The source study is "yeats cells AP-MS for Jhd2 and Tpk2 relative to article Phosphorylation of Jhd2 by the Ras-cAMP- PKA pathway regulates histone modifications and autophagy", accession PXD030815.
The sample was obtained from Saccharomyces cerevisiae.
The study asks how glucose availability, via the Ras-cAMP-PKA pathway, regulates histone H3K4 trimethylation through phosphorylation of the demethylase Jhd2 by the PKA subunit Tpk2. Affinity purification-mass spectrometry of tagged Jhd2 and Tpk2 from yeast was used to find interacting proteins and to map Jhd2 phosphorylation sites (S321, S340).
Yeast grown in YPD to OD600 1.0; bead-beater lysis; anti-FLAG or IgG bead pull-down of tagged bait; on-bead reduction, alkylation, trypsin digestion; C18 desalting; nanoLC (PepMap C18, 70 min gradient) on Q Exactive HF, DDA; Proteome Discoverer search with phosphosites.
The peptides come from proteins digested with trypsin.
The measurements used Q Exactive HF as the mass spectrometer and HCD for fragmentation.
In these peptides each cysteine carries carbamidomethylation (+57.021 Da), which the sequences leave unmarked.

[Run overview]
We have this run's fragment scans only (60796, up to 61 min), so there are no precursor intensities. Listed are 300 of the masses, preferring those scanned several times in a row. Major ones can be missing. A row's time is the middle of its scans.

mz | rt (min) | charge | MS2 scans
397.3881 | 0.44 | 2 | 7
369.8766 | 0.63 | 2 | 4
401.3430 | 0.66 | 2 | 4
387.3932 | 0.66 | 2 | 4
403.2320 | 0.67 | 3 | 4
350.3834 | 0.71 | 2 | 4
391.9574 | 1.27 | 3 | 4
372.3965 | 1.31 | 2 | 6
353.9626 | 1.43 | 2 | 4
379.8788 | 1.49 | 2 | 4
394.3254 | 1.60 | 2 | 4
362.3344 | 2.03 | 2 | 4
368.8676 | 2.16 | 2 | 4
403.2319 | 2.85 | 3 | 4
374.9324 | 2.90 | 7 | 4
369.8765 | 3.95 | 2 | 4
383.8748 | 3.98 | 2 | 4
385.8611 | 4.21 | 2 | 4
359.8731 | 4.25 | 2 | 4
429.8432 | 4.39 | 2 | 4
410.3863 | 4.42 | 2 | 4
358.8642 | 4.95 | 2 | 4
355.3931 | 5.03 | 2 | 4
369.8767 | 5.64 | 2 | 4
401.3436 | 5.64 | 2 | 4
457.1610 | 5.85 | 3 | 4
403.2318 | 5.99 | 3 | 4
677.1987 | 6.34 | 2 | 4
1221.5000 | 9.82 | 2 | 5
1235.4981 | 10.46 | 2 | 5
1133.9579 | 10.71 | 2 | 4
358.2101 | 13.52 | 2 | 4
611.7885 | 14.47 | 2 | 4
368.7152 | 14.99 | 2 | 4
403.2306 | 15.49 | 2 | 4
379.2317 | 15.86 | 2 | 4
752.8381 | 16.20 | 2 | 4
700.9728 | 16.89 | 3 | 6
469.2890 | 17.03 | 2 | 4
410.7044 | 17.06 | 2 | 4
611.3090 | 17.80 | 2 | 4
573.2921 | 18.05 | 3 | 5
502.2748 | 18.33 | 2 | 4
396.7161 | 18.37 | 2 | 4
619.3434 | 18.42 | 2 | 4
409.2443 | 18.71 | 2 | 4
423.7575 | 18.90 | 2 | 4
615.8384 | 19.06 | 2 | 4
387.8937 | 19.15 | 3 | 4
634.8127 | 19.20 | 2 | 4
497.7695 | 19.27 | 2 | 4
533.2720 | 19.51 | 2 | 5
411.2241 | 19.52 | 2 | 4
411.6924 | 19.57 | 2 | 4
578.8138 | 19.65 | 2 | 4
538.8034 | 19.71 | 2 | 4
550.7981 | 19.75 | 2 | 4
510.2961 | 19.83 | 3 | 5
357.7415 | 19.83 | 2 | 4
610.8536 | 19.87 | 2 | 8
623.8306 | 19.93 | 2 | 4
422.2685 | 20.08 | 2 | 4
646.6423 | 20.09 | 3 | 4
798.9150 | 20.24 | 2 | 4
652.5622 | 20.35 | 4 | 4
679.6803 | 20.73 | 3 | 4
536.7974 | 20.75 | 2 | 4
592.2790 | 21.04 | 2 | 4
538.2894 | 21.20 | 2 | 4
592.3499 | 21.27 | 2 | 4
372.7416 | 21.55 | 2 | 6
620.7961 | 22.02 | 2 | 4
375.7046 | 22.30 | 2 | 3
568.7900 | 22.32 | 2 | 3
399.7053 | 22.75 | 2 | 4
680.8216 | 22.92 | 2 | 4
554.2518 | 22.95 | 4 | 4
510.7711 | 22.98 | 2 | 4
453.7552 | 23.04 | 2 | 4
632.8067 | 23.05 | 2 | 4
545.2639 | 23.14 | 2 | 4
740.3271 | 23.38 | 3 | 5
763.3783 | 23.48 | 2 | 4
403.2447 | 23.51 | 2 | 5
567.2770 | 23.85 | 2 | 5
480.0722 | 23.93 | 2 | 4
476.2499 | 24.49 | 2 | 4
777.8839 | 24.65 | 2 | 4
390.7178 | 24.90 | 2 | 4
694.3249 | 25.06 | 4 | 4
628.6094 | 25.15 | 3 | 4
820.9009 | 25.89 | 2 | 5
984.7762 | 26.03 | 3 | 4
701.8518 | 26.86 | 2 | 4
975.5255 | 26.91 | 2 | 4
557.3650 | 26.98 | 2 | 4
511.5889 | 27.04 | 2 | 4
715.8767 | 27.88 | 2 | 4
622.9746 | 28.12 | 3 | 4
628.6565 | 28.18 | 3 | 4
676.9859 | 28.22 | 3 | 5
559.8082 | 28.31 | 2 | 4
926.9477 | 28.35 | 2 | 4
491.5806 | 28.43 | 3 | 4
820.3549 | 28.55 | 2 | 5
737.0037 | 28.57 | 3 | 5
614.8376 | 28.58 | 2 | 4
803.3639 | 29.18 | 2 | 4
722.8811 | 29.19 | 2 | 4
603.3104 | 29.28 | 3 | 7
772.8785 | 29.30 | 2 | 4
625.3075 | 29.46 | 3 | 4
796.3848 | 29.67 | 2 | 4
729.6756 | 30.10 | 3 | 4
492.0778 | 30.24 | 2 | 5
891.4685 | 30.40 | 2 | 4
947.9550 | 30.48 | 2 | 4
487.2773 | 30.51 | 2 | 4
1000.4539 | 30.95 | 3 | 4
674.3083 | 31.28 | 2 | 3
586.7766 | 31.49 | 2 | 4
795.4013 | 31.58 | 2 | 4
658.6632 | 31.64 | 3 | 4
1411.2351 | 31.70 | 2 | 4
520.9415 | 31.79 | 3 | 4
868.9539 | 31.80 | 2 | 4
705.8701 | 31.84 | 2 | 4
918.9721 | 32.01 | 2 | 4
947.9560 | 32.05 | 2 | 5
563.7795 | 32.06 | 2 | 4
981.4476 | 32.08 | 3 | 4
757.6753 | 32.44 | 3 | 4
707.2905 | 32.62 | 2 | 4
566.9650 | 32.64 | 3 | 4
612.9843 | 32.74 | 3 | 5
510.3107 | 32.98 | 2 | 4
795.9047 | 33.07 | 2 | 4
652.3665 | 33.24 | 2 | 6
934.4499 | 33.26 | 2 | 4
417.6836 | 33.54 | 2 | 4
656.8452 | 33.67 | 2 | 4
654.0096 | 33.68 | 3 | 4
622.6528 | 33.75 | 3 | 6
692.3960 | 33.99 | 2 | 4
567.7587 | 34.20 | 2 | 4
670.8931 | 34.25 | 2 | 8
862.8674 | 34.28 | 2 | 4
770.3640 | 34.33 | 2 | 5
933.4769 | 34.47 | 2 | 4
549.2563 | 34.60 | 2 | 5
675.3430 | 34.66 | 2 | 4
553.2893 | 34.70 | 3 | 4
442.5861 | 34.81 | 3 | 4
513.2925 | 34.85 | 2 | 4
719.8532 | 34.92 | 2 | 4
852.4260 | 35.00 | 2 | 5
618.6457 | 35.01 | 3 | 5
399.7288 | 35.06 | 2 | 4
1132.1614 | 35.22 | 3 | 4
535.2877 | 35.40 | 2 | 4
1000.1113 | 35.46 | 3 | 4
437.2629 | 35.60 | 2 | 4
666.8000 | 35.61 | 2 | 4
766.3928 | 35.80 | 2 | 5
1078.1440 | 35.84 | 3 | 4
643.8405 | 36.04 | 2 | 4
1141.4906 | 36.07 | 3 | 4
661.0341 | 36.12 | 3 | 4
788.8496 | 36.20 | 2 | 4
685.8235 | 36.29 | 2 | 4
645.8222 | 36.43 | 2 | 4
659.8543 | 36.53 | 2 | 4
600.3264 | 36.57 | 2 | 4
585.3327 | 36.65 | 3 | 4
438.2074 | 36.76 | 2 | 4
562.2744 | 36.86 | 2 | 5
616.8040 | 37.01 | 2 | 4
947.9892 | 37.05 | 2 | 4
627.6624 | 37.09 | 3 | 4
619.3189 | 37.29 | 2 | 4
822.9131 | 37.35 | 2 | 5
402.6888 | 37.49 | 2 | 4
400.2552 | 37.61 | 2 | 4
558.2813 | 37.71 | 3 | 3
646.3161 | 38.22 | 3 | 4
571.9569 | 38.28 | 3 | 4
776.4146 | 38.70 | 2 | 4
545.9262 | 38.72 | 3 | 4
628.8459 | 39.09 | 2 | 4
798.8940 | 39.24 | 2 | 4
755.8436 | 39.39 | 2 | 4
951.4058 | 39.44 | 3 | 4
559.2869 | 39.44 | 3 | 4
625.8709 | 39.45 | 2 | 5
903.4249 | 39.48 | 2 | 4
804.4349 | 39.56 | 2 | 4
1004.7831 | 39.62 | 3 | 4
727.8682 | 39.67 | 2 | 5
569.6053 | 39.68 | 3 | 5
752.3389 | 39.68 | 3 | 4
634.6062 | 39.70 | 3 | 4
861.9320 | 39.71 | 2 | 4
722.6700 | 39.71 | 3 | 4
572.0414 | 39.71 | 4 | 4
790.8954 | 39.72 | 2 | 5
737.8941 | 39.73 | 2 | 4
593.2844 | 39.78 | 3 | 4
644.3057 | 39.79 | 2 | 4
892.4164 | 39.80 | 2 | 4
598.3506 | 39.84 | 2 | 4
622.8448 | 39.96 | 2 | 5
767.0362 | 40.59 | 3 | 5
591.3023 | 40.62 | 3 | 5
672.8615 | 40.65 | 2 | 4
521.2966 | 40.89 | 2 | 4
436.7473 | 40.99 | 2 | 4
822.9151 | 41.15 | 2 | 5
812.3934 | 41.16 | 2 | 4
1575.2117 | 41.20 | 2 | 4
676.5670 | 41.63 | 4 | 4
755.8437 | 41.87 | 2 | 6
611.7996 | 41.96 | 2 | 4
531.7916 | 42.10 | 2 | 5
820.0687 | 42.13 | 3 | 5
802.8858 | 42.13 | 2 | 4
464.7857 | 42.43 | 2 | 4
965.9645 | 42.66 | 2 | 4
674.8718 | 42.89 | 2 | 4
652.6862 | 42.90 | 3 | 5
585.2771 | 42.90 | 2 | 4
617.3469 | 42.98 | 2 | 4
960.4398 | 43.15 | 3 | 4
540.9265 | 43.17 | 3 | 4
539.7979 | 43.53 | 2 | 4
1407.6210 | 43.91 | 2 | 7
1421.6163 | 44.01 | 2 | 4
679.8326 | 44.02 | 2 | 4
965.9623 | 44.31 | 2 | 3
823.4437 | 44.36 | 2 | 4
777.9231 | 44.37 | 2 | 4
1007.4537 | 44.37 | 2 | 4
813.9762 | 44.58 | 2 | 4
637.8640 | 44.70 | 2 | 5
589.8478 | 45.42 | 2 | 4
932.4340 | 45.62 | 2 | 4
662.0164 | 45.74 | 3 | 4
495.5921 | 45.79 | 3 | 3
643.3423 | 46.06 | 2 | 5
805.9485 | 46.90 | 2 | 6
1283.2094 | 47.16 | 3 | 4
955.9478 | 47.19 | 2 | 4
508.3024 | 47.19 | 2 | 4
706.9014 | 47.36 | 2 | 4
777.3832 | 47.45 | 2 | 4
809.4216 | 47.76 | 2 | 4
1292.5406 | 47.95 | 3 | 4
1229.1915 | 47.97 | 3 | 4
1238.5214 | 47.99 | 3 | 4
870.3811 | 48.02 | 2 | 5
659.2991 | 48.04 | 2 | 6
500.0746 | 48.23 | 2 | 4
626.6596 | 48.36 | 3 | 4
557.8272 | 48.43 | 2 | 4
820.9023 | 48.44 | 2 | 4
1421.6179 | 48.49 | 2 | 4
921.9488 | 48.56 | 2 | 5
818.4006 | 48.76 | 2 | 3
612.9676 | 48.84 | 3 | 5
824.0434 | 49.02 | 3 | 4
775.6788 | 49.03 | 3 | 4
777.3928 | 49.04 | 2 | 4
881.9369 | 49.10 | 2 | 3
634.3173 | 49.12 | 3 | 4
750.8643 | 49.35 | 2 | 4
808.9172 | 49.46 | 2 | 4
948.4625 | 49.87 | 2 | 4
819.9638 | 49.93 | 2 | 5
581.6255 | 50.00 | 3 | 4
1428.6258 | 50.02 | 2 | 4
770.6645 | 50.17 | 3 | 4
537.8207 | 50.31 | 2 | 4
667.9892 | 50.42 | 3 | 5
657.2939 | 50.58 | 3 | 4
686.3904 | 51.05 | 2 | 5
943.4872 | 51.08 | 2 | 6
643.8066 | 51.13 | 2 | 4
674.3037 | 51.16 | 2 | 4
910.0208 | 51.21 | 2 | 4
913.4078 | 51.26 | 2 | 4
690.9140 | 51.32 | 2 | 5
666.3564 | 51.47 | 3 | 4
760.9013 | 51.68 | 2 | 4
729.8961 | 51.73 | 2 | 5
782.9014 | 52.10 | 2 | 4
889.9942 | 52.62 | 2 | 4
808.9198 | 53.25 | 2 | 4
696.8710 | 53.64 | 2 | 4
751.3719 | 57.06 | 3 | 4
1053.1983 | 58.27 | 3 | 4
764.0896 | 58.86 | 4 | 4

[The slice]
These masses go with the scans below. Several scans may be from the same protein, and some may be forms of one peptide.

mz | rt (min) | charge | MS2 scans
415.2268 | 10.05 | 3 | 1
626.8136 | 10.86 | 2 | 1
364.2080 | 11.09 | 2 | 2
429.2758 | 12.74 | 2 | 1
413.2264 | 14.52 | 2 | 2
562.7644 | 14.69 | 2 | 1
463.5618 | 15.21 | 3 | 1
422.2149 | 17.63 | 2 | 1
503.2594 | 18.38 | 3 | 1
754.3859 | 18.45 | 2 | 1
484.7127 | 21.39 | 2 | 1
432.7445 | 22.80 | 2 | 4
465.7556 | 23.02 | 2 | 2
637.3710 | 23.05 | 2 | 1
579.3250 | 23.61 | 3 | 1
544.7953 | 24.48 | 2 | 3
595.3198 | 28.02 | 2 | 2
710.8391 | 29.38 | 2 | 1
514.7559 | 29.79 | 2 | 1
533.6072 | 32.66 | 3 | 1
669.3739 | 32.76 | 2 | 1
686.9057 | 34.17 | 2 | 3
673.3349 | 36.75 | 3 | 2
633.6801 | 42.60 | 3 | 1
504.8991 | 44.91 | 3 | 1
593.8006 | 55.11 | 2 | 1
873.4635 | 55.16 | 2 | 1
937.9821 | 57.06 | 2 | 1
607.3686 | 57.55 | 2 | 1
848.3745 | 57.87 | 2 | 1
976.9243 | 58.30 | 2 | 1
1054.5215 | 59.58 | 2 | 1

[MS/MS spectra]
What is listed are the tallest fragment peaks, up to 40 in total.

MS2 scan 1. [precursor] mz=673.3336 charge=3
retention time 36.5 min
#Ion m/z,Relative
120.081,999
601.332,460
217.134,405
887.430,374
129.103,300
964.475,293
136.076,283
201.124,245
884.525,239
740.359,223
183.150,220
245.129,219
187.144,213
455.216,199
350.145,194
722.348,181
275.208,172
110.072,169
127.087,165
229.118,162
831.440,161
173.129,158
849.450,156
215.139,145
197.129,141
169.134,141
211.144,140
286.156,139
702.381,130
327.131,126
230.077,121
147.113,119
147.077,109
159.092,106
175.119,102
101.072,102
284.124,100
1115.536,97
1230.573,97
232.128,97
Labelled peaks:
ion	m/z
y(1)+	147.11
y(2)+	275.21
y(5)+	601.33
y(6)+	702.38
y(7)+	849.45
y(8)+	964.48
y(15)++	887.43
b(2)+	245.13
y(1)-H2O+	129.10
y(7)-H2O+	831.44
a(2)+	217.13
internal-PL-CO	183.15
internal-ID-CO	201.12
internal-PL	211.14
internal-ID	229.12
internal-ND	230.08
internal-PND	327.13
internal-PLED	455.22
imm Q	101.07
imm F	120.08
Top candidate: FPPLEDQNIDFTPNDKK, 0.90
Protein: Clathrin light chain (CLC1, P17891)

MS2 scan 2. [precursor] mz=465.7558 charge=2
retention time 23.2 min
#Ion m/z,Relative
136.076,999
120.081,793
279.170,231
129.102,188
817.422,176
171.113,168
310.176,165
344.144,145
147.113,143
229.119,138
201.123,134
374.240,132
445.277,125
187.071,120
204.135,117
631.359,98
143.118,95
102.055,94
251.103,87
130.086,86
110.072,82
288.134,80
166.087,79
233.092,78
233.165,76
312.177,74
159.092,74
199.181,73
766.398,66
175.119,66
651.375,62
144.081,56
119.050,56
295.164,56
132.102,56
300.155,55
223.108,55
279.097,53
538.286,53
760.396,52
Labelled peaks:
ion	m/z
y(1)+	147.11
y(2)+	204.14
y(4)+	374.24
y(5)+	445.28
y(6)+	631.36
y(7)+	760.40
y(8)+	817.42
b(2)+	171.11
b(3)+	300.16
y(1)-H2O+	129.10
y(1)-NH3+	130.09
a(2)+	143.12
imm E	102.06
imm W	159.09
Top candidate: LGEWAGLGK, 0.99
Protein: Small ribosomal subunit protein eS12 (RPS12, P48589)

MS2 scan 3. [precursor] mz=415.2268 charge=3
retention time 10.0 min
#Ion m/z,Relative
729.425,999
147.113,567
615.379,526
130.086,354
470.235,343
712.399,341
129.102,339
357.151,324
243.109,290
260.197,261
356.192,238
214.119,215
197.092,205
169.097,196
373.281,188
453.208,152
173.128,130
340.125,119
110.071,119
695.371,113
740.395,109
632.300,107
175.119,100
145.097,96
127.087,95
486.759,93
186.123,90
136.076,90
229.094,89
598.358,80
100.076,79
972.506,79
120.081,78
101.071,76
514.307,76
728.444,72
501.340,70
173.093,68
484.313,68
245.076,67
Labelled peaks:
ion	m/z
y(1)+	175.12
y(4)+	514.31
y(6)+	728.44
b(2)+	173.09
b(9)+	972.51
b(9)++	486.76
a(2)+	145.10
Top candidate: ATVDELTNKPR, 0.65
Protein: Uncharacterized protein YGR017W (YGR017W, P53210), if the peptide is right

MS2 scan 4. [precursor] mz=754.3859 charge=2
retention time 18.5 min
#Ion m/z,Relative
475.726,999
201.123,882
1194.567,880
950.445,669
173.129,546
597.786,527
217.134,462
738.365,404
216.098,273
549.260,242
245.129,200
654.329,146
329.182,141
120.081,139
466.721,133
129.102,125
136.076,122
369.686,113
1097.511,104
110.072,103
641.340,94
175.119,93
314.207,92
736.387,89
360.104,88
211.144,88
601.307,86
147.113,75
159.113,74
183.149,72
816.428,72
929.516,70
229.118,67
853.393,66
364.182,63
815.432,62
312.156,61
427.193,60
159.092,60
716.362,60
Labelled peaks:
ion	m/z
y(1)+	175.12
y(5)+	601.31
y(6)+	738.37
y(6)++	369.69
y(7)+	853.39
y(8)+	950.45
y(8)++	475.73
y(9)+	1097.51
y(9)++	549.26
y(10)+	1194.57
y(10)++	597.79
y(11)++	654.33
b(2)+	201.12
b(3)+	314.21
y(8)-H2O++	466.72
a(2)+	173.13
internal-IP-CO	183.15
internal-IP	211.14
internal-QS	216.10
internal-PF-CO	217.13
internal-PF	245.13
internal-NQSP	427.19
imm H	110.07
imm F	120.08
Top candidate: SIIPFPDHNQSPR, 0.99
Protein: DNA-directed RNA polymerase II subunit RPB2 (RPB2, P08518)

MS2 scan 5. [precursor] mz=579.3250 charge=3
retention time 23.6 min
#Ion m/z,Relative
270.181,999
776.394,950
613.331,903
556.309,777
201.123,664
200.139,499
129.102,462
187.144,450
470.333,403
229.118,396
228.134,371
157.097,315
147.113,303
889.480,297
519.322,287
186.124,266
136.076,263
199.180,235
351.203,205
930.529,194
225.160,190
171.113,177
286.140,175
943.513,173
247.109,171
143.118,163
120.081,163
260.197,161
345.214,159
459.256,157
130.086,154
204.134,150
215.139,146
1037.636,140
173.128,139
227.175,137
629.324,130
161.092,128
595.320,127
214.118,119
Labelled peaks:
ion	m/z
y(1)+	147.11
y(2)+	260.20
y(3)++	187.14
y(4)+	470.33
y(9)+	1037.64
y(9)++	519.32
b(2)+	229.12
b(3)+	286.14
y(1)-H2O+	129.10
y(1)-NH3+	130.09
a(2)+	201.12
Top candidate: VEGLANDPENKVPLIK, 0.90
Protein: Small ribosomal subunit protein eS12 (RPS12, P48589)

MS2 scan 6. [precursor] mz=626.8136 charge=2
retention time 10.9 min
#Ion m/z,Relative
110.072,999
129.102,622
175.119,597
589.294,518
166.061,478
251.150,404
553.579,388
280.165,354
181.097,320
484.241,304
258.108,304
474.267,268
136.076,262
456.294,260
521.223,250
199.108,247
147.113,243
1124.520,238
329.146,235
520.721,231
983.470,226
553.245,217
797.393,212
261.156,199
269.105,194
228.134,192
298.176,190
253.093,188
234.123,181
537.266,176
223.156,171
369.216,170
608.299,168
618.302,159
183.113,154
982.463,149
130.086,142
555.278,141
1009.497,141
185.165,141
Labelled peaks:
ion	m/z
y(1)+	175.12
y(8)+	1009.50
y(9)+	1124.52
precursor-NH3++	618.30
Top candidate: KDDDTDFLKR, 0.90
Protein: Clathrin light chain (CLC1, P17891)

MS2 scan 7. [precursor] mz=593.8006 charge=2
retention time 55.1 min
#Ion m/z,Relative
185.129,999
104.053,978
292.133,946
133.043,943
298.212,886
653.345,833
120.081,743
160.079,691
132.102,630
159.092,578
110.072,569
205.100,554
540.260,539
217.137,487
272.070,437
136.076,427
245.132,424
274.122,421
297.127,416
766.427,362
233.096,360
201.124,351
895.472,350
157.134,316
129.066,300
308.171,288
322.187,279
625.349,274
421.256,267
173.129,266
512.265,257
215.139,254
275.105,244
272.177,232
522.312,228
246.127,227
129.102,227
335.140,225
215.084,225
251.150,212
Labelled peaks:
ion	m/z
y(1)+	132.10
y(2)+	292.13
b(2)+	233.10
b(5)+	540.26
b(6)+	653.35
b(7)+	766.43
b(8)+	895.47
y(2)-H2O+	274.12
b(2)-H2O+	215.08
a(2)+	205.10
a(5)+	512.27
a(6)+	625.35
internal-VAH	308.17
internal-AHL	322.19
internal-VAHL	421.26
imm M	104.05
imm H	110.07
imm C(cam)	133.04
Top candidate: MTVAHLIECL, 0.99
Protein: DNA-directed RNA polymerase II subunit RPB2 (RPB2, P08518)

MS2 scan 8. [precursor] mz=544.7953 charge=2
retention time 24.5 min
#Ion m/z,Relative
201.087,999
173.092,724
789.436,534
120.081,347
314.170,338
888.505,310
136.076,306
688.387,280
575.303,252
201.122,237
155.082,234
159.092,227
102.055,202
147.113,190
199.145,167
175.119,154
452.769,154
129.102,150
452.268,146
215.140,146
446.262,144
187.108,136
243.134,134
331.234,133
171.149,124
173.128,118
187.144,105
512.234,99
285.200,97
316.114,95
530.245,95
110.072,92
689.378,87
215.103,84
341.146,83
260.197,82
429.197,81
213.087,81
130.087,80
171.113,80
Labelled peaks:
ion	m/z
y(1)+	147.11
y(2)+	260.20
y(3)+	331.23
y(4)+	446.26
y(5)+	575.30
y(6)+	688.39
y(7)+	789.44
y(8)+	888.51
b(2)+	201.09
y(1)-H2O+	129.10
y(1)-NH3+	130.09
a(2)+	173.09
internal-VT-CO	173.13
internal-TI-CO	187.14
internal-VT	201.12
internal-TI	215.14
internal-IE	243.13
internal-EDA	316.11
internal-IEDA	429.20
imm E	102.06
Top candidate: AEVTIEDALK, 0.99
Protein: Small ribosomal subunit protein eS12 (RPS12, P48589)

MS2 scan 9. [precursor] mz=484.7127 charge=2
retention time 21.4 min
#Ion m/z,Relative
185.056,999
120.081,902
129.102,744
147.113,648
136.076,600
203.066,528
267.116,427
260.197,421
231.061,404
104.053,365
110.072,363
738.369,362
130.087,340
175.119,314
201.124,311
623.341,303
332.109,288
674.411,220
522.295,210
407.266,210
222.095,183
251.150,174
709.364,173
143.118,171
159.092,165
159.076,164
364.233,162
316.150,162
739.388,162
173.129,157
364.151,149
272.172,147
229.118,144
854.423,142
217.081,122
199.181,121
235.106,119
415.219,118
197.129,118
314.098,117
Labelled peaks:
ion	m/z
y(1)+	147.11
y(2)+	260.20
y(3)+	407.27
y(4)+	522.30
y(5)+	623.34
y(6)+	738.37
b(2)+	231.06
y(1)-H2O+	129.10
y(1)-NH3+	130.09
a(2)+	203.07
internal-DDT-H2O	314.10
internal-DDT	332.11
internal-TDF	364.15
imm F	120.08
Top candidate: DDDTDFLK, 0.99
Protein: Clathrin light chain (CLC1, P17891)

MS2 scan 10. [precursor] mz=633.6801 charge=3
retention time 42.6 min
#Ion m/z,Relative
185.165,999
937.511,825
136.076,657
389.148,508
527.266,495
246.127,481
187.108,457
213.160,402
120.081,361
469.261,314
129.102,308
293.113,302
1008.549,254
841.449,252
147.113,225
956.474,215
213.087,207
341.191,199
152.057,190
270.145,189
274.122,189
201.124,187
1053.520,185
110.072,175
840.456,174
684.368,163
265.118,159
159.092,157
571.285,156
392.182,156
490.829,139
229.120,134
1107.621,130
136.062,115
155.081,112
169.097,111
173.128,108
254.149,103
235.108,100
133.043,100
Labelled peaks:
ion	m/z
y(1)+	147.11
y(3)+	341.19
y(5)+	571.29
y(6)+	684.37
y(8)+	840.46
y(9)+	937.51
y(9)++	469.26
y(10)+	1008.55
y(11)+	1107.62
b(2)+	213.16
y(1)-H2O+	129.10
y(2)-NH3+	187.11
a(2)+	185.17
internal-PG	155.08
internal-AP	169.10
internal-SI-CO	173.13
internal-SI	201.12
internal-EV	229.12
internal-PGV	254.15
internal-YE-CO	265.12
internal-YE	293.11
internal-YEV	392.18
imm H	110.07
imm Y	136.08
Top candidate: LVSSIYEVAPGVLTEHGK, 0.99
Protein: Citrate synthase, peroxisomal (CIT2, P08679)

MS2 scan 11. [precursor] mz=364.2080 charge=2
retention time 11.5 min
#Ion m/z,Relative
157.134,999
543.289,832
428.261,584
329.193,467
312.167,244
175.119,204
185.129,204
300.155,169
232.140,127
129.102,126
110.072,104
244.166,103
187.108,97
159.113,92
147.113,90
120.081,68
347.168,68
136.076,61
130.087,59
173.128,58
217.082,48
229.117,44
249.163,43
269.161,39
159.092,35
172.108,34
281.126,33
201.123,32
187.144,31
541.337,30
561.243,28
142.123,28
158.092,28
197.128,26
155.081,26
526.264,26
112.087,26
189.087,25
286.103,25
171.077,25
Labelled peaks:
ion	m/z
y(1)+	175.12
y(2)+	232.14
y(3)+	329.19
y(4)+	428.26
y(5)+	543.29
b(2)+	185.13
b(3)+	300.16
y(1)-NH3+	158.09
y(3)-NH3+	312.17
y(5)-NH3+	526.26
a(2)+	157.13
internal-PG	155.08
internal-VP	197.13
internal-ID-CO	201.12
internal-ID	229.12
imm R-NH3	112.09
Top candidate: AIDVPGR, 0.99
Protein: DNA-directed RNA polymerase II subunit RPB2 (RPB2, P08518)

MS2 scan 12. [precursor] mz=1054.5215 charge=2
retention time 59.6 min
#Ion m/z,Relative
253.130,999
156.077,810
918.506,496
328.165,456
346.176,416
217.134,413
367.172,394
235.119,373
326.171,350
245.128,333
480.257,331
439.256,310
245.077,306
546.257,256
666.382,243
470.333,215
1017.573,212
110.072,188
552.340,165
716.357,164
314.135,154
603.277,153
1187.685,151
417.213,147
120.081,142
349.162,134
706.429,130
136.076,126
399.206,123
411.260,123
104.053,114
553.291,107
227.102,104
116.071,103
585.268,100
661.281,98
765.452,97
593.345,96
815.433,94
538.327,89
Labelled peaks:
ion	m/z
y(1)+	156.08
y(2)+	253.13
y(3)+	367.17
y(4)+	480.26
y(5)+	593.35
y(6)+	706.43
y(8)+	918.51
y(9)+	1017.57
y(11)+	1187.69
b(2)+	245.08
y(2)-H2O+	235.12
y(3)-H2O+	349.16
internal-PF-CO	217.13
internal-PF	245.13
internal-PDL	326.17
internal-PFT-H2O	328.17
internal-PFT	346.18
internal-PFTA	417.21
internal-PDLI	439.26
internal-PFTAE	546.26
internal-PDLII	552.34
internal-PFTAEG	603.28
internal-PDLIIN	666.38
imm M	104.05
imm H	110.07
imm F	120.08
Top candidate: EDMPFTAEGIVPDLIINPH, 0.99
Protein: DNA-directed RNA polymerase II subunit RPB2 (RPB2, P08518)

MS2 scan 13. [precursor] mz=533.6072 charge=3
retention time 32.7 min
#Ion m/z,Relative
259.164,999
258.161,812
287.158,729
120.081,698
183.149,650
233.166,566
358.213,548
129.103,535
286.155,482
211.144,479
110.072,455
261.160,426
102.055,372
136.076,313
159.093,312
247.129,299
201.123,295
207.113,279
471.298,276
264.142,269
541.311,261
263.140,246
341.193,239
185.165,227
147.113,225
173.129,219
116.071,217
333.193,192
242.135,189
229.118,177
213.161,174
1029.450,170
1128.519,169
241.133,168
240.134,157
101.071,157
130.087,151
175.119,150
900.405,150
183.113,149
Labelled peaks:
ion	m/z
y(1)+	147.11
y(3)+	341.19
y(5)+	541.31
y(8)+	900.41
y(9)+	1029.45
y(10)+	1128.52
b(2)+	211.14
b(3)+	358.21
b(4)+	471.30
y(1)-H2O+	129.10
y(1)-NH3+	130.09
a(2)+	183.15
imm E	102.06
imm H	110.07
imm F	120.08
Top candidate: PLFIVEDDESLGHK, 0.99
Protein: DNA-directed RNA polymerase II subunit RPB2 (RPB2, P08518)

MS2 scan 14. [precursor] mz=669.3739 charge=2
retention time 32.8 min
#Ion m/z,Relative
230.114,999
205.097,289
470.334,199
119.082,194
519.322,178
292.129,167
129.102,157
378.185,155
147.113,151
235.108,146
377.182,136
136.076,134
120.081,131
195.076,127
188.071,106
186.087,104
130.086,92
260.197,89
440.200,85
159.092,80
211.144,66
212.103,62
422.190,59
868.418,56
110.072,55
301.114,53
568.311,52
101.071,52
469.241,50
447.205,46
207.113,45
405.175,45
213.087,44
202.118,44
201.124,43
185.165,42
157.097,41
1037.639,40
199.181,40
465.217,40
Against scan 5, this peptide measures about 398.22 Da lighter. Shared peaks include scan 5's y(1)+, y(2)+, y(4)+, y(9)+ and y(9)++.
Labelled peaks:
ion	m/z
y(1)+	147.11
y(2)+	260.20
y(4)+	470.33
y(9)+	1037.64
y(9)++	519.32
b(2)+	186.09
b(3)+	301.11
b(8)+	868.42
y(1)-H2O+	129.10
y(1)-NH3+	130.09
internal-PENK	469.24
internal-PENKV	568.31
Top candidate: ANDPENKVPLIK, 0.85
Protein: Small ribosomal subunit protein eS12 (RPS12, P48589)

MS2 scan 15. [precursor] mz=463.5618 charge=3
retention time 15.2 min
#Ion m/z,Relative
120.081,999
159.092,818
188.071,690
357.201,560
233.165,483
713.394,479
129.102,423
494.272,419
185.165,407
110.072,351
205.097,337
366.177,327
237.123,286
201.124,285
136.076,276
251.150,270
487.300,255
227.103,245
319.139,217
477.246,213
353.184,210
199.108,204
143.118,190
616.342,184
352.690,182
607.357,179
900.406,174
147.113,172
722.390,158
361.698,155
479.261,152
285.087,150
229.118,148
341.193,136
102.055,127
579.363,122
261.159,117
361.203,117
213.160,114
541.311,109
Relative to scan 13, the neutral mass is about 210.14 Da lighter. Shared peaks include that scan's y(1)+, y(3)+, y(5)+ and y(8)+. Moved by the same mass: that scan's b(4)+ to 261.16 (b(2)+ here).
Labelled peaks:
ion	m/z
y(1)+	147.11
y(3)+	341.19
y(5)+	541.31
y(8)+	900.41
b(2)+	261.16
y(1)-H2O+	129.10
a(2)+	233.17
imm E	102.06
imm H	110.07
imm F	120.08
Top candidate: FIVEDDESLGHK, 0.80
Protein: DNA-directed RNA polymerase II subunit RPB2 (RPB2, P08518), if the peptide is right

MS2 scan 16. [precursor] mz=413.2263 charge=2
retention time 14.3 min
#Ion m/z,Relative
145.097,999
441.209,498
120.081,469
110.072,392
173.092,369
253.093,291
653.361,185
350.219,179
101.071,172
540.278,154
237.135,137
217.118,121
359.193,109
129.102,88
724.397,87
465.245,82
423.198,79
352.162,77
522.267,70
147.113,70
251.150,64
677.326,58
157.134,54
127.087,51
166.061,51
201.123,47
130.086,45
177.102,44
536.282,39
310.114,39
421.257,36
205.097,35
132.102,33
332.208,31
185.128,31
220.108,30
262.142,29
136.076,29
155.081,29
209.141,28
Labelled peaks:
ion	m/z
y(1)+	132.10
y(4)+	441.21
y(5)+	540.28
y(6)+	653.36
y(7)+	724.40
b(2)+	173.09
y(4)-H2O+	423.20
y(5)-H2O+	522.27
b(2)-H2O+	155.08
a(2)+	145.10
internal-AL-CO	157.13
internal-AL	185.13
internal-VH-CO	209.14
internal-VH	237.14
internal-HD	253.09
internal-HDG	310.11
internal-LVH	350.22
internal-VHD	352.16
internal-ALVH	421.26
internal-LVHD	465.25
imm H	110.07
Top candidate: TALVHDGL, 0.99
Protein: Small ribosomal subunit protein eS12 (RPS12, P48589)

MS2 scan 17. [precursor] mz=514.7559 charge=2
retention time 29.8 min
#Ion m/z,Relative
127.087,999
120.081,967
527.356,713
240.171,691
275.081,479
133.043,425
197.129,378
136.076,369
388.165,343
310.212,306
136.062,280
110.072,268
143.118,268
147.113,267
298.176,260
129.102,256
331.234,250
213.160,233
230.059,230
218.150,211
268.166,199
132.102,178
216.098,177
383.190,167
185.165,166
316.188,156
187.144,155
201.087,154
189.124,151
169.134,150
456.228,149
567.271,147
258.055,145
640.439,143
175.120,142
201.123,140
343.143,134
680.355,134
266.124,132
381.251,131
Labelled peaks:
ion	m/z
y(1)+	132.10
y(2)+	189.12
b(5)+	567.27
b(6)+	680.36
imm H	110.07
imm C(cam)	133.04
Top candidate: VHICGICGL, 0.75
Protein: DNA-directed RNA polymerase II subunit RPB2 (RPB2, P08518), if the peptide is right

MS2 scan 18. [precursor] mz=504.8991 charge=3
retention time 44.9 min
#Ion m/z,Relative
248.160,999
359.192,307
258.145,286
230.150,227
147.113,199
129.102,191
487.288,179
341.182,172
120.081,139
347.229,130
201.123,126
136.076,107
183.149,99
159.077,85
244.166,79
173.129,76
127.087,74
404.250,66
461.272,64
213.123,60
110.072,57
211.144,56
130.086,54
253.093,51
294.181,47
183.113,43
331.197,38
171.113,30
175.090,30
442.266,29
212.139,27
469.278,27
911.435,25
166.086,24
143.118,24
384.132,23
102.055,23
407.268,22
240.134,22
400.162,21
Labelled peaks:
ion	m/z
y(1)+	147.11
y(2)+	294.18
y(3)+	407.27
y(7)+	911.44
y(1)-H2O+	129.10
y(1)-NH3+	130.09
y(5)-H2O++	341.18
a(2)+	175.09
imm E	102.06
imm H	110.07
imm F	120.08
imm Y	136.08
Top candidate: AMDHFPDYELFK, 0.80
Protein: Citrate synthase, peroxisomal (CIT2, P08679), if the peptide is right

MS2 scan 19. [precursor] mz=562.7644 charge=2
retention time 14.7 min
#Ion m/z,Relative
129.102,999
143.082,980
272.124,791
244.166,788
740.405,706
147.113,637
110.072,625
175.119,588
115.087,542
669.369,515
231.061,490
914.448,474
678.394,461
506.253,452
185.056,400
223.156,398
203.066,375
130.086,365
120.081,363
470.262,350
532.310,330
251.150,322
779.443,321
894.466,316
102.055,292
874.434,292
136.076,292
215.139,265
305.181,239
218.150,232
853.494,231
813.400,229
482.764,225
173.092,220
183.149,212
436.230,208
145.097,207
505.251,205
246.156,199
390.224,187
Compared with scan 9, the neutral mass is about 156.10 Da heavier. The peaks in common include scan 9's b(2)+. Shifted by that mass: that scan's y(4)+ to 678.39 (y(5)+ here), y(5)+ to 779.44 (y(6)+ here), y(6)+ to 894.47 (y(7)+ here).
Labelled peaks:
ion	m/z
y(1)+	175.12
y(5)+	678.39
y(6)+	779.44
y(6)++	390.22
y(7)+	894.47
y(8)++	505.25
b(2)+	231.06
a(2)+	203.07
imm F	120.08
Top candidate: DDDTDFLKR, 0.99
Protein: Clathrin light chain (CLC1, P17891)

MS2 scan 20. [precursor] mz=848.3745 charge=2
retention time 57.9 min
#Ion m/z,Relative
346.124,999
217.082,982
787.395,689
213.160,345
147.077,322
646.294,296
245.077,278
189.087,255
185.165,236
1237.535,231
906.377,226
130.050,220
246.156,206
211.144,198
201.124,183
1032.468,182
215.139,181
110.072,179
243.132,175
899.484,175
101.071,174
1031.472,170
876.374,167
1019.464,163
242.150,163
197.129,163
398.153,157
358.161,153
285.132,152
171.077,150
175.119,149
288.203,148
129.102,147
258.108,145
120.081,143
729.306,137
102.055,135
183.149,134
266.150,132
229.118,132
Labelled peaks:
ion	m/z
y(1)+	147.08
y(5)+	646.29
y(7)+	906.38
y(8)+	1019.46
y(10)+	1237.54
b(2)+	217.08
b(3)+	346.12
y(1)-NH3+	130.05
y(2)-NH3+	258.11
a(2)+	189.09
internal-LS	201.12
internal-EL-CO	215.14
internal-EL	243.13
internal-DE	245.08
internal-DEL	358.16
imm Q	101.07
imm E	102.06
imm H	110.07
imm F	120.08
Top candidate: TDELSMIMEHFSQQ, 0.99
Protein: Small ribosomal subunit protein eS12 (RPS12, P48589)

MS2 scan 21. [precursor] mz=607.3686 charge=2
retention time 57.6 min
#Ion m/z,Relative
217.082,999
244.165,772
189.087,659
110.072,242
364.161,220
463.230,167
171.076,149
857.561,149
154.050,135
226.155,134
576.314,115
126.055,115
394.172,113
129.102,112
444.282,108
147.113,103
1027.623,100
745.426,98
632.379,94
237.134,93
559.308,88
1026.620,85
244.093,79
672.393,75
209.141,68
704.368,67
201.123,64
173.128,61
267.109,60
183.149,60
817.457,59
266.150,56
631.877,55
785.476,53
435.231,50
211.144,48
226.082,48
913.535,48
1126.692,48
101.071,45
Labelled peaks:
ion	m/z
y(7)+	857.56
b(2)+	244.09
b(2)-H2O+	226.08
a(1)+	101.07
Top candidate: QDIPIVIIFR, 0.50
Protein: DNA-directed RNA polymerase II subunit RPB2 (RPB2, P08518), if the peptide is right

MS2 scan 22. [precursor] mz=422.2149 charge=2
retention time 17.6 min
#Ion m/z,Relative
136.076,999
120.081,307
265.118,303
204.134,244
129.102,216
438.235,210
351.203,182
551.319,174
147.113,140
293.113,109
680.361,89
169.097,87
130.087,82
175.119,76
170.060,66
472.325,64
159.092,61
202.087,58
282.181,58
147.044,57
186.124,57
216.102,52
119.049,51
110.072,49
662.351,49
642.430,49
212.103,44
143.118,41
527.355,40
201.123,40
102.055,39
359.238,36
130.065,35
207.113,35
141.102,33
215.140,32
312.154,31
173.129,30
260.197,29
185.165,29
Labelled peaks:
ion	m/z
y(1)+	147.11
y(2)+	204.13
y(3)+	351.20
y(4)+	438.24
y(5)+	551.32
y(6)+	680.36
b(2)+	293.11
y(1)-H2O+	129.10
y(1)-NH3+	130.09
y(2)-H2O+	186.12
y(6)-H2O+	662.35
a(2)+	265.12
internal-IS-CO	173.13
internal-IS	201.12
imm E	102.06
imm F	120.08
imm Y	136.08
Top candidate: YEISFGK, 0.99
Protein: DNA-directed RNA polymerase II subunit RPB2 (RPB2, P08518)

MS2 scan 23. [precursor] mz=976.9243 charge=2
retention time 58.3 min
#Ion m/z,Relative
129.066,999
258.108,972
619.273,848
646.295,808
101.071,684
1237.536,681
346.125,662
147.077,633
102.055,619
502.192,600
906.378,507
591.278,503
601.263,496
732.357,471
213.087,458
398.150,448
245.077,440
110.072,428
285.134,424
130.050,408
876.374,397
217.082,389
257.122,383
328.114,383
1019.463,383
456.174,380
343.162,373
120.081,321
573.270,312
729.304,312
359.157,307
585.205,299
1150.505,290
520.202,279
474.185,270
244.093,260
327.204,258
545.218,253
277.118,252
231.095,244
Compared with scan 20, this peptide measures about 257.10 Da heavier. Shared peaks include that scan's y(1)+, y(5)+, y(7)+, y(8)+ and y(10)+. Moved by the same mass: scan 20's b(2)+ to 474.19 (b(5)+ here).
Labelled peaks:
ion	m/z
y(1)+	147.08
y(5)+	646.30
y(7)+	906.38
y(8)+	1019.46
y(9)+	1150.51
y(10)+	1237.54
y(10)++	619.27
b(2)+	129.07
b(3)+	258.11
b(4)+	359.16
b(5)+	474.19
y(1)-NH3+	130.05
b(5)-H2O+	456.17
a(2)+	101.07
internal-TD	217.08
internal-DE	245.08
internal-HF	285.13
internal-ETD-H2O	328.11
internal-ETD	346.13
internal-MEH	398.15
internal-MEHF	545.22
imm E	102.06
imm H	110.07
imm F	120.08
Top candidate: GAETDELSMIMEHFSQQ, 0.99
Protein: Small ribosomal subunit protein eS12 (RPS12, P48589)

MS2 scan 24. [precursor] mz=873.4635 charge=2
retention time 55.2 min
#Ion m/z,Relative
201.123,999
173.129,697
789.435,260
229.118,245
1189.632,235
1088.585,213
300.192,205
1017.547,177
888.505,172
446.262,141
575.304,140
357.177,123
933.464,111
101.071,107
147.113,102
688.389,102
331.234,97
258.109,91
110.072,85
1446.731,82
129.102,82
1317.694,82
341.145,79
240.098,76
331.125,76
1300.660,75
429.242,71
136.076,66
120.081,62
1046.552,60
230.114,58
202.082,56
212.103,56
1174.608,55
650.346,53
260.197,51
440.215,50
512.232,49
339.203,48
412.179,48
Against scan 8, this peptide measures about 657.34 Da heavier. The peaks in common include scan 8's y(1)+, y(2)+, y(3)+, y(4)+, y(5)+, y(6)+, y(7)+ and y(8)+.
Labelled peaks:
ion	m/z
y(1)+	147.11
y(2)+	260.20
y(3)+	331.23
y(4)+	446.26
y(5)+	575.30
y(6)+	688.39
y(7)+	789.44
y(8)+	888.51
y(9)+	1017.55
y(10)+	1088.59
y(11)+	1189.63
y(12)+	1317.69
y(13)+	1446.73
b(2)+	201.12
b(3)+	300.19
b(12)+	1300.66
y(1)-H2O+	129.10
y(12)-H2O++	650.35
a(2)+	173.13
internal-QT-H2O	212.10
internal-VE	229.12
internal-QT	230.11
internal-EQ-H2O	240.10
internal-EQ	258.11
internal-VEQ	357.18
imm Q	101.07
Top candidate: TVVEQTAEVTIEDALK, 0.99
Protein: Small ribosomal subunit protein eS12 (RPS12, P48589)

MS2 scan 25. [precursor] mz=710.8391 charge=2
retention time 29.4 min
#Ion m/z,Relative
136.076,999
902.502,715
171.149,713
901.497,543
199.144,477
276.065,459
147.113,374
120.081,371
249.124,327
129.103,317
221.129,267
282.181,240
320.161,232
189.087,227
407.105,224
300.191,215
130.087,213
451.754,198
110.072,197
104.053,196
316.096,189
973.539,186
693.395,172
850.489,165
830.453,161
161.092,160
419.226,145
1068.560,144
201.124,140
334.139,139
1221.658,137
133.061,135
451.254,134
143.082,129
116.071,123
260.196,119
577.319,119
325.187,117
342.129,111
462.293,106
Labelled peaks:
ion	m/z
y(1)+	147.11
y(2)+	260.20
y(7)+	693.40
y(8)+	830.45
y(9)+	901.50
y(9)++	451.25
b(2)+	276.07
b(3)+	407.11
y(1)-H2O+	129.10
y(1)-NH3+	130.09
internal-ASFL	419.23
imm M	104.05
imm H	110.07
imm F	120.08
Top candidate: DCMIAHGAASFLK, 0.99
Protein: DNA-directed RNA polymerase II subunit RPB2 (RPB2, P08518)

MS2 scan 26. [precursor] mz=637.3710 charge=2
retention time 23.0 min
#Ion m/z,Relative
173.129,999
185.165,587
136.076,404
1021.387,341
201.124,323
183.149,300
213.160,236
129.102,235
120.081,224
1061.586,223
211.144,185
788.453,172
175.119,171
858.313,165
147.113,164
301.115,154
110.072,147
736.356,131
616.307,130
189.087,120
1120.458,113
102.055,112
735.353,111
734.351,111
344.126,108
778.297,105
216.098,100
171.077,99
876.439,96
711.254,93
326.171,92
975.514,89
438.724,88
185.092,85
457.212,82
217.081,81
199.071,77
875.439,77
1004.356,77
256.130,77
Labelled peaks:
ion	m/z
y(1)+	147.11
y(7)+	788.45
y(10)+	1061.59
b(2)+	213.16
y(1)-H2O+	129.10
a(2)+	185.17
imm E	102.06
Top candidate: LVSSVTEANIIK, 0.65
Protein: Small ribosomal subunit protein eS12 (RPS12, P48589), if the peptide is right

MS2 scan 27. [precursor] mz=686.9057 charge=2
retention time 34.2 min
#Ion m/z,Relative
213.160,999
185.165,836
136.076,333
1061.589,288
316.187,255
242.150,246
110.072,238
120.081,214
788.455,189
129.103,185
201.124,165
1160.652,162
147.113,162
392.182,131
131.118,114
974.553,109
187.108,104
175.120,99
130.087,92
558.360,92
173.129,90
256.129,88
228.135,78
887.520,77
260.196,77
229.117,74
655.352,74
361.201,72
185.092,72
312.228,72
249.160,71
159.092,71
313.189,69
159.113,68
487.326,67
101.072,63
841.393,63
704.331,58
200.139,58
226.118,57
Labelled peaks:
ion	m/z
y(1)+	147.11
y(2)+	260.20
y(4)+	487.33
y(5)+	558.36
y(7)+	788.46
y(8)+	887.52
y(9)+	974.55
y(10)+	1061.59
y(11)+	1160.65
b(2)+	213.16
b(3)+	312.23
y(1)-H2O+	129.10
y(1)-NH3+	130.09
a(2)+	185.17
internal-VS-CO	159.11
internal-VT-CO	173.13
internal-VS	187.11
internal-NI-CO	200.14
internal-VT	201.12
internal-NI	228.14
Top candidate: VLVSSVTEANIIK, 0.99
Protein: Small ribosomal subunit protein eS12 (RPS12, P48589)

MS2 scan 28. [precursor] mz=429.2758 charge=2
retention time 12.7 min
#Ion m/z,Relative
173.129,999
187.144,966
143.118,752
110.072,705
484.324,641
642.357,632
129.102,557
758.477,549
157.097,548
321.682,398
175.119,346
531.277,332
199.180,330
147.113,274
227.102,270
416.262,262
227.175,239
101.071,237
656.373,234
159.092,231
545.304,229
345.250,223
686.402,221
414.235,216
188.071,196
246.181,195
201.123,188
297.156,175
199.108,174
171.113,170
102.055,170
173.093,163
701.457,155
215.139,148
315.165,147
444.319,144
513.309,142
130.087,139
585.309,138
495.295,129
Labelled peaks:
ion	m/z
y(1)+	147.11
y(2)+	246.18
y(3)+	345.25
y(4)+	444.32
y(7)+	701.46
y(8)+	758.48
b(2)+	157.10
b(4)+	315.17
b(5)+	414.24
y(1)-NH3+	130.09
b(4)-H2O+	297.16
b(6)-H2O+	495.30
a(2)+	129.10
Top candidate: VGASVVVVK, 0.99
Protein: Small ribosomal subunit protein eS12 (RPS12, P48589)

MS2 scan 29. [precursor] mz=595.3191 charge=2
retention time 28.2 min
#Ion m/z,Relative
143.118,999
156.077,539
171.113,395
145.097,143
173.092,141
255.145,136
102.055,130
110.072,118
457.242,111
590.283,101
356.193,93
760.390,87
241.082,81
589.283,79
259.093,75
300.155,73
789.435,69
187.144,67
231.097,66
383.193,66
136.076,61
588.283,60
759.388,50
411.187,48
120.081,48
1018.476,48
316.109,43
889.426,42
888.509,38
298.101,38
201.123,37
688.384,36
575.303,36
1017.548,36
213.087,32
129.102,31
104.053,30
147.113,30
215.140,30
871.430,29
Compared with scan 8, this peptide measures about 101.05 Da heavier. Shared peaks include scan 8's y(1)+, y(5)+, y(6)+, y(7)+ and y(8)+.
Labelled peaks:
ion	m/z
y(1)+	147.11
y(5)+	575.30
y(6)+	688.38
y(7)+	789.44
y(8)+	888.51
y(9)+	1017.55
b(2)+	173.09
y(1)-H2O+	129.10
b(4)-H2O+	383.19
a(2)+	145.10
imm E	102.06
Top candidate: TAEVTIEDALK, 0.90
Protein: Small ribosomal subunit protein eS12 (RPS12, P48589)

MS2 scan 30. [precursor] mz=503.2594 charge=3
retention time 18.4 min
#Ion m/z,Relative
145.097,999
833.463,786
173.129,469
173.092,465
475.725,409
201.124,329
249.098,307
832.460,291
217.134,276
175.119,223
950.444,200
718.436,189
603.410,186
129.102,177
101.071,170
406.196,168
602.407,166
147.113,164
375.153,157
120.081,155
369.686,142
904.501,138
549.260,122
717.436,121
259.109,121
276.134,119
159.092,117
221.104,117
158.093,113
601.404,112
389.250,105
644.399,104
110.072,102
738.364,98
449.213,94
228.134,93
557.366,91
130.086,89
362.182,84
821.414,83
The same neutral mass as scan 4, at another charge and at about the same time. Recurring here: scan 4's b(2)+, y(1)+, y(6)+, y(6)++, y(8)+, y(8)++ and y(9)++.
Labelled peaks:
ion	m/z
y(1)+	175.12
y(6)+	738.36
y(6)++	369.69
y(8)+	950.44
y(8)++	475.73
y(9)++	549.26
b(2)+	201.12
y(1)-NH3+	158.09
a(2)+	173.13
imm Q	101.07
imm H	110.07
imm F	120.08
Top candidate: SIIPFPDHNQSPR, 0.85
Protein: DNA-directed RNA polymerase II subunit RPB2 (RPB2, P08518)

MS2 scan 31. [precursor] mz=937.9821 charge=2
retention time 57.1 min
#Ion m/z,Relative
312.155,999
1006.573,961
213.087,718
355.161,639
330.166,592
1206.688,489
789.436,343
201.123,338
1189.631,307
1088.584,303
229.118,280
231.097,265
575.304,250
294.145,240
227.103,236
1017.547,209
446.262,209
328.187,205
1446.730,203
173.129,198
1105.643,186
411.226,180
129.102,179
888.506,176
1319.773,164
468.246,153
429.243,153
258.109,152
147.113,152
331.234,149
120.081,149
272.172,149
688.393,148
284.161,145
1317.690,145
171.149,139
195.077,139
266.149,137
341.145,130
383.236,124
Compared with scan 24, the neutral mass is about 129.04 Da heavier. Recurring here: that scan's y(6)+, y(7)+, y(8)+, y(9)+, y(10)+, y(11)+, y(12)+ and y(13)+. Moved by the same mass: scan 24's b(2)+ to 330.17 (b(3)+ here).
Labelled peaks:
ion	m/z
y(1)+	147.11
y(3)+	331.23
y(4)+	446.26
y(5)+	575.30
y(6)+	688.39
y(7)+	789.44
y(8)+	888.51
y(9)+	1017.55
y(10)+	1088.58
y(11)+	1189.63
y(12)+	1317.69
y(13)+	1446.73
b(2)+	231.10
b(3)+	330.17
y(1)-H2O+	129.10
b(2)-H2O+	213.09
b(3)-H2O+	312.16
b(4)-H2O+	411.23
internal-TV-CO	173.13
internal-TV	201.12
internal-VE	229.12
internal-EQ	258.11
internal-VVE	328.19
Top candidate: ETVVEQTAEVTIEDALK, 0.99
Protein: Small ribosomal subunit protein eS12 (RPS12, P48589)

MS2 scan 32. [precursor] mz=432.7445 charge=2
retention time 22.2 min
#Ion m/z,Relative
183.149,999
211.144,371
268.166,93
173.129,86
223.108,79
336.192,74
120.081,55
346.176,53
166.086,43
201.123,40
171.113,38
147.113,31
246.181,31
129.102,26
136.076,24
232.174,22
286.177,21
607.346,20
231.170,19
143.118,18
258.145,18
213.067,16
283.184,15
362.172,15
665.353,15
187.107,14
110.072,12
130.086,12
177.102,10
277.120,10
Labelled peaks:
ion	m/z
y(1)+	147.11
y(2)+	246.18
y(5)+	607.35
b(3)+	258.15
y(1)-H2O+	129.10
y(1)-NH3+	130.09
imm F	120.08
Top candidate: SGLFVDVK, 0.55
Protein: DNA-directed RNA polymerase II subunit RPB2 (RPB2, P08518), if the peptide is right

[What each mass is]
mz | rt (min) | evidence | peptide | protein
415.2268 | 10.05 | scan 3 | ATVDELTNKPR (uncertain) | YGR017W, if the peptide is right
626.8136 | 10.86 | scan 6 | KDDDTDFLKR | CLC1
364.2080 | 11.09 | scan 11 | AIDVPGR | RPB2
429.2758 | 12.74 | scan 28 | VGASVVVVK | RPS12
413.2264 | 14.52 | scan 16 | TALVHDGL | RPS12
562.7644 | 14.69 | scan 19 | DDDTDFLKR | CLC1
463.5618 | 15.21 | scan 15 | FIVEDDESLGHK (uncertain) | RPB2, if the peptide is right
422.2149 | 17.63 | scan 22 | YEISFGK | RPB2
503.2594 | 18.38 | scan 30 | SIIPFPDHNQSPR | RPB2
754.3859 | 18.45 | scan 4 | SIIPFPDHNQSPR | RPB2
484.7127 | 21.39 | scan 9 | DDDTDFLK | CLC1
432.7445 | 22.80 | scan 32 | SGLFVDVK (uncertain) | RPB2, if the peptide is right
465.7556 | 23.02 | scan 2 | LGEWAGLGK | RPS12
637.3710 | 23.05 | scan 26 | LVSSVTEANIIK (uncertain) | RPS12, if the peptide is right
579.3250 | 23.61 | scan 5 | VEGLANDPENKVPLIK | RPS12
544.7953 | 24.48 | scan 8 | AEVTIEDALK | RPS12
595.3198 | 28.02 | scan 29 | TAEVTIEDALK | RPS12
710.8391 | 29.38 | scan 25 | DCMIAHGAASFLK | RPB2
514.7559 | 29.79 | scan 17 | VHICGICGL (uncertain) | RPB2, if the peptide is right
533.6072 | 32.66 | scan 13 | PLFIVEDDESLGHK | RPB2
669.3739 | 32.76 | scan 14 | ANDPENKVPLIK | RPS12
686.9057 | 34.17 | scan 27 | VLVSSVTEANIIK | RPS12
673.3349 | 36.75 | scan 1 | FPPLEDQNIDFTPNDKK | CLC1
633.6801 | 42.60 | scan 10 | LVSSIYEVAPGVLTEHGK | CIT2
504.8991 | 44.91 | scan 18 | AMDHFPDYELFK (uncertain) | CIT2, if the peptide is right
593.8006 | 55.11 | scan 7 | MTVAHLIECL | RPB2
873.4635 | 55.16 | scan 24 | TVVEQTAEVTIEDALK | RPS12
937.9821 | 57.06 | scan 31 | ETVVEQTAEVTIEDALK | RPS12
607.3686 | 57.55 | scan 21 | QDIPIVIIFR (only a guess) | RPB2, if the peptide is right
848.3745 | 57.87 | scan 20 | TDELSMIMEHFSQQ | RPS12
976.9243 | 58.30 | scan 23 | GAETDELSMIMEHFSQQ | RPS12
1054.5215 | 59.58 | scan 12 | EDMPFTAEGIVPDLIINPH | RPB2

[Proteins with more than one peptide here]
- Scans 1, 6, 9 and 19: 4 peptides of Clathrin light chain (CLC1, P17891). These scans cover residues 5-30 of its 233 residues.
- Scans 2, 5, 8, 14, 16, 20, 23, 24, 27, 28, 29 and 31: 12 peptides of Small ribosomal subunit protein eS12 (RPS12, P48589). These scans cover residues 13-29, 34-41, 61-73, 75-90, 97-105, 116-124 and 127-143 of its 143 residues. Scan 26 may belong here too.
- Scans 4, 7, 11, 12, 13, 22, 25 and 30: 7 peptides of DNA-directed RNA polymerase II subunit RPB2 (RPB2, P08518). These scans cover residues 88-94, 139-145, 636-649, 754-766, 997-1015, 1021-1030 and 1136-1148 of its 1224 residues. Scans 15, 17, 21 and 32 may belong here too.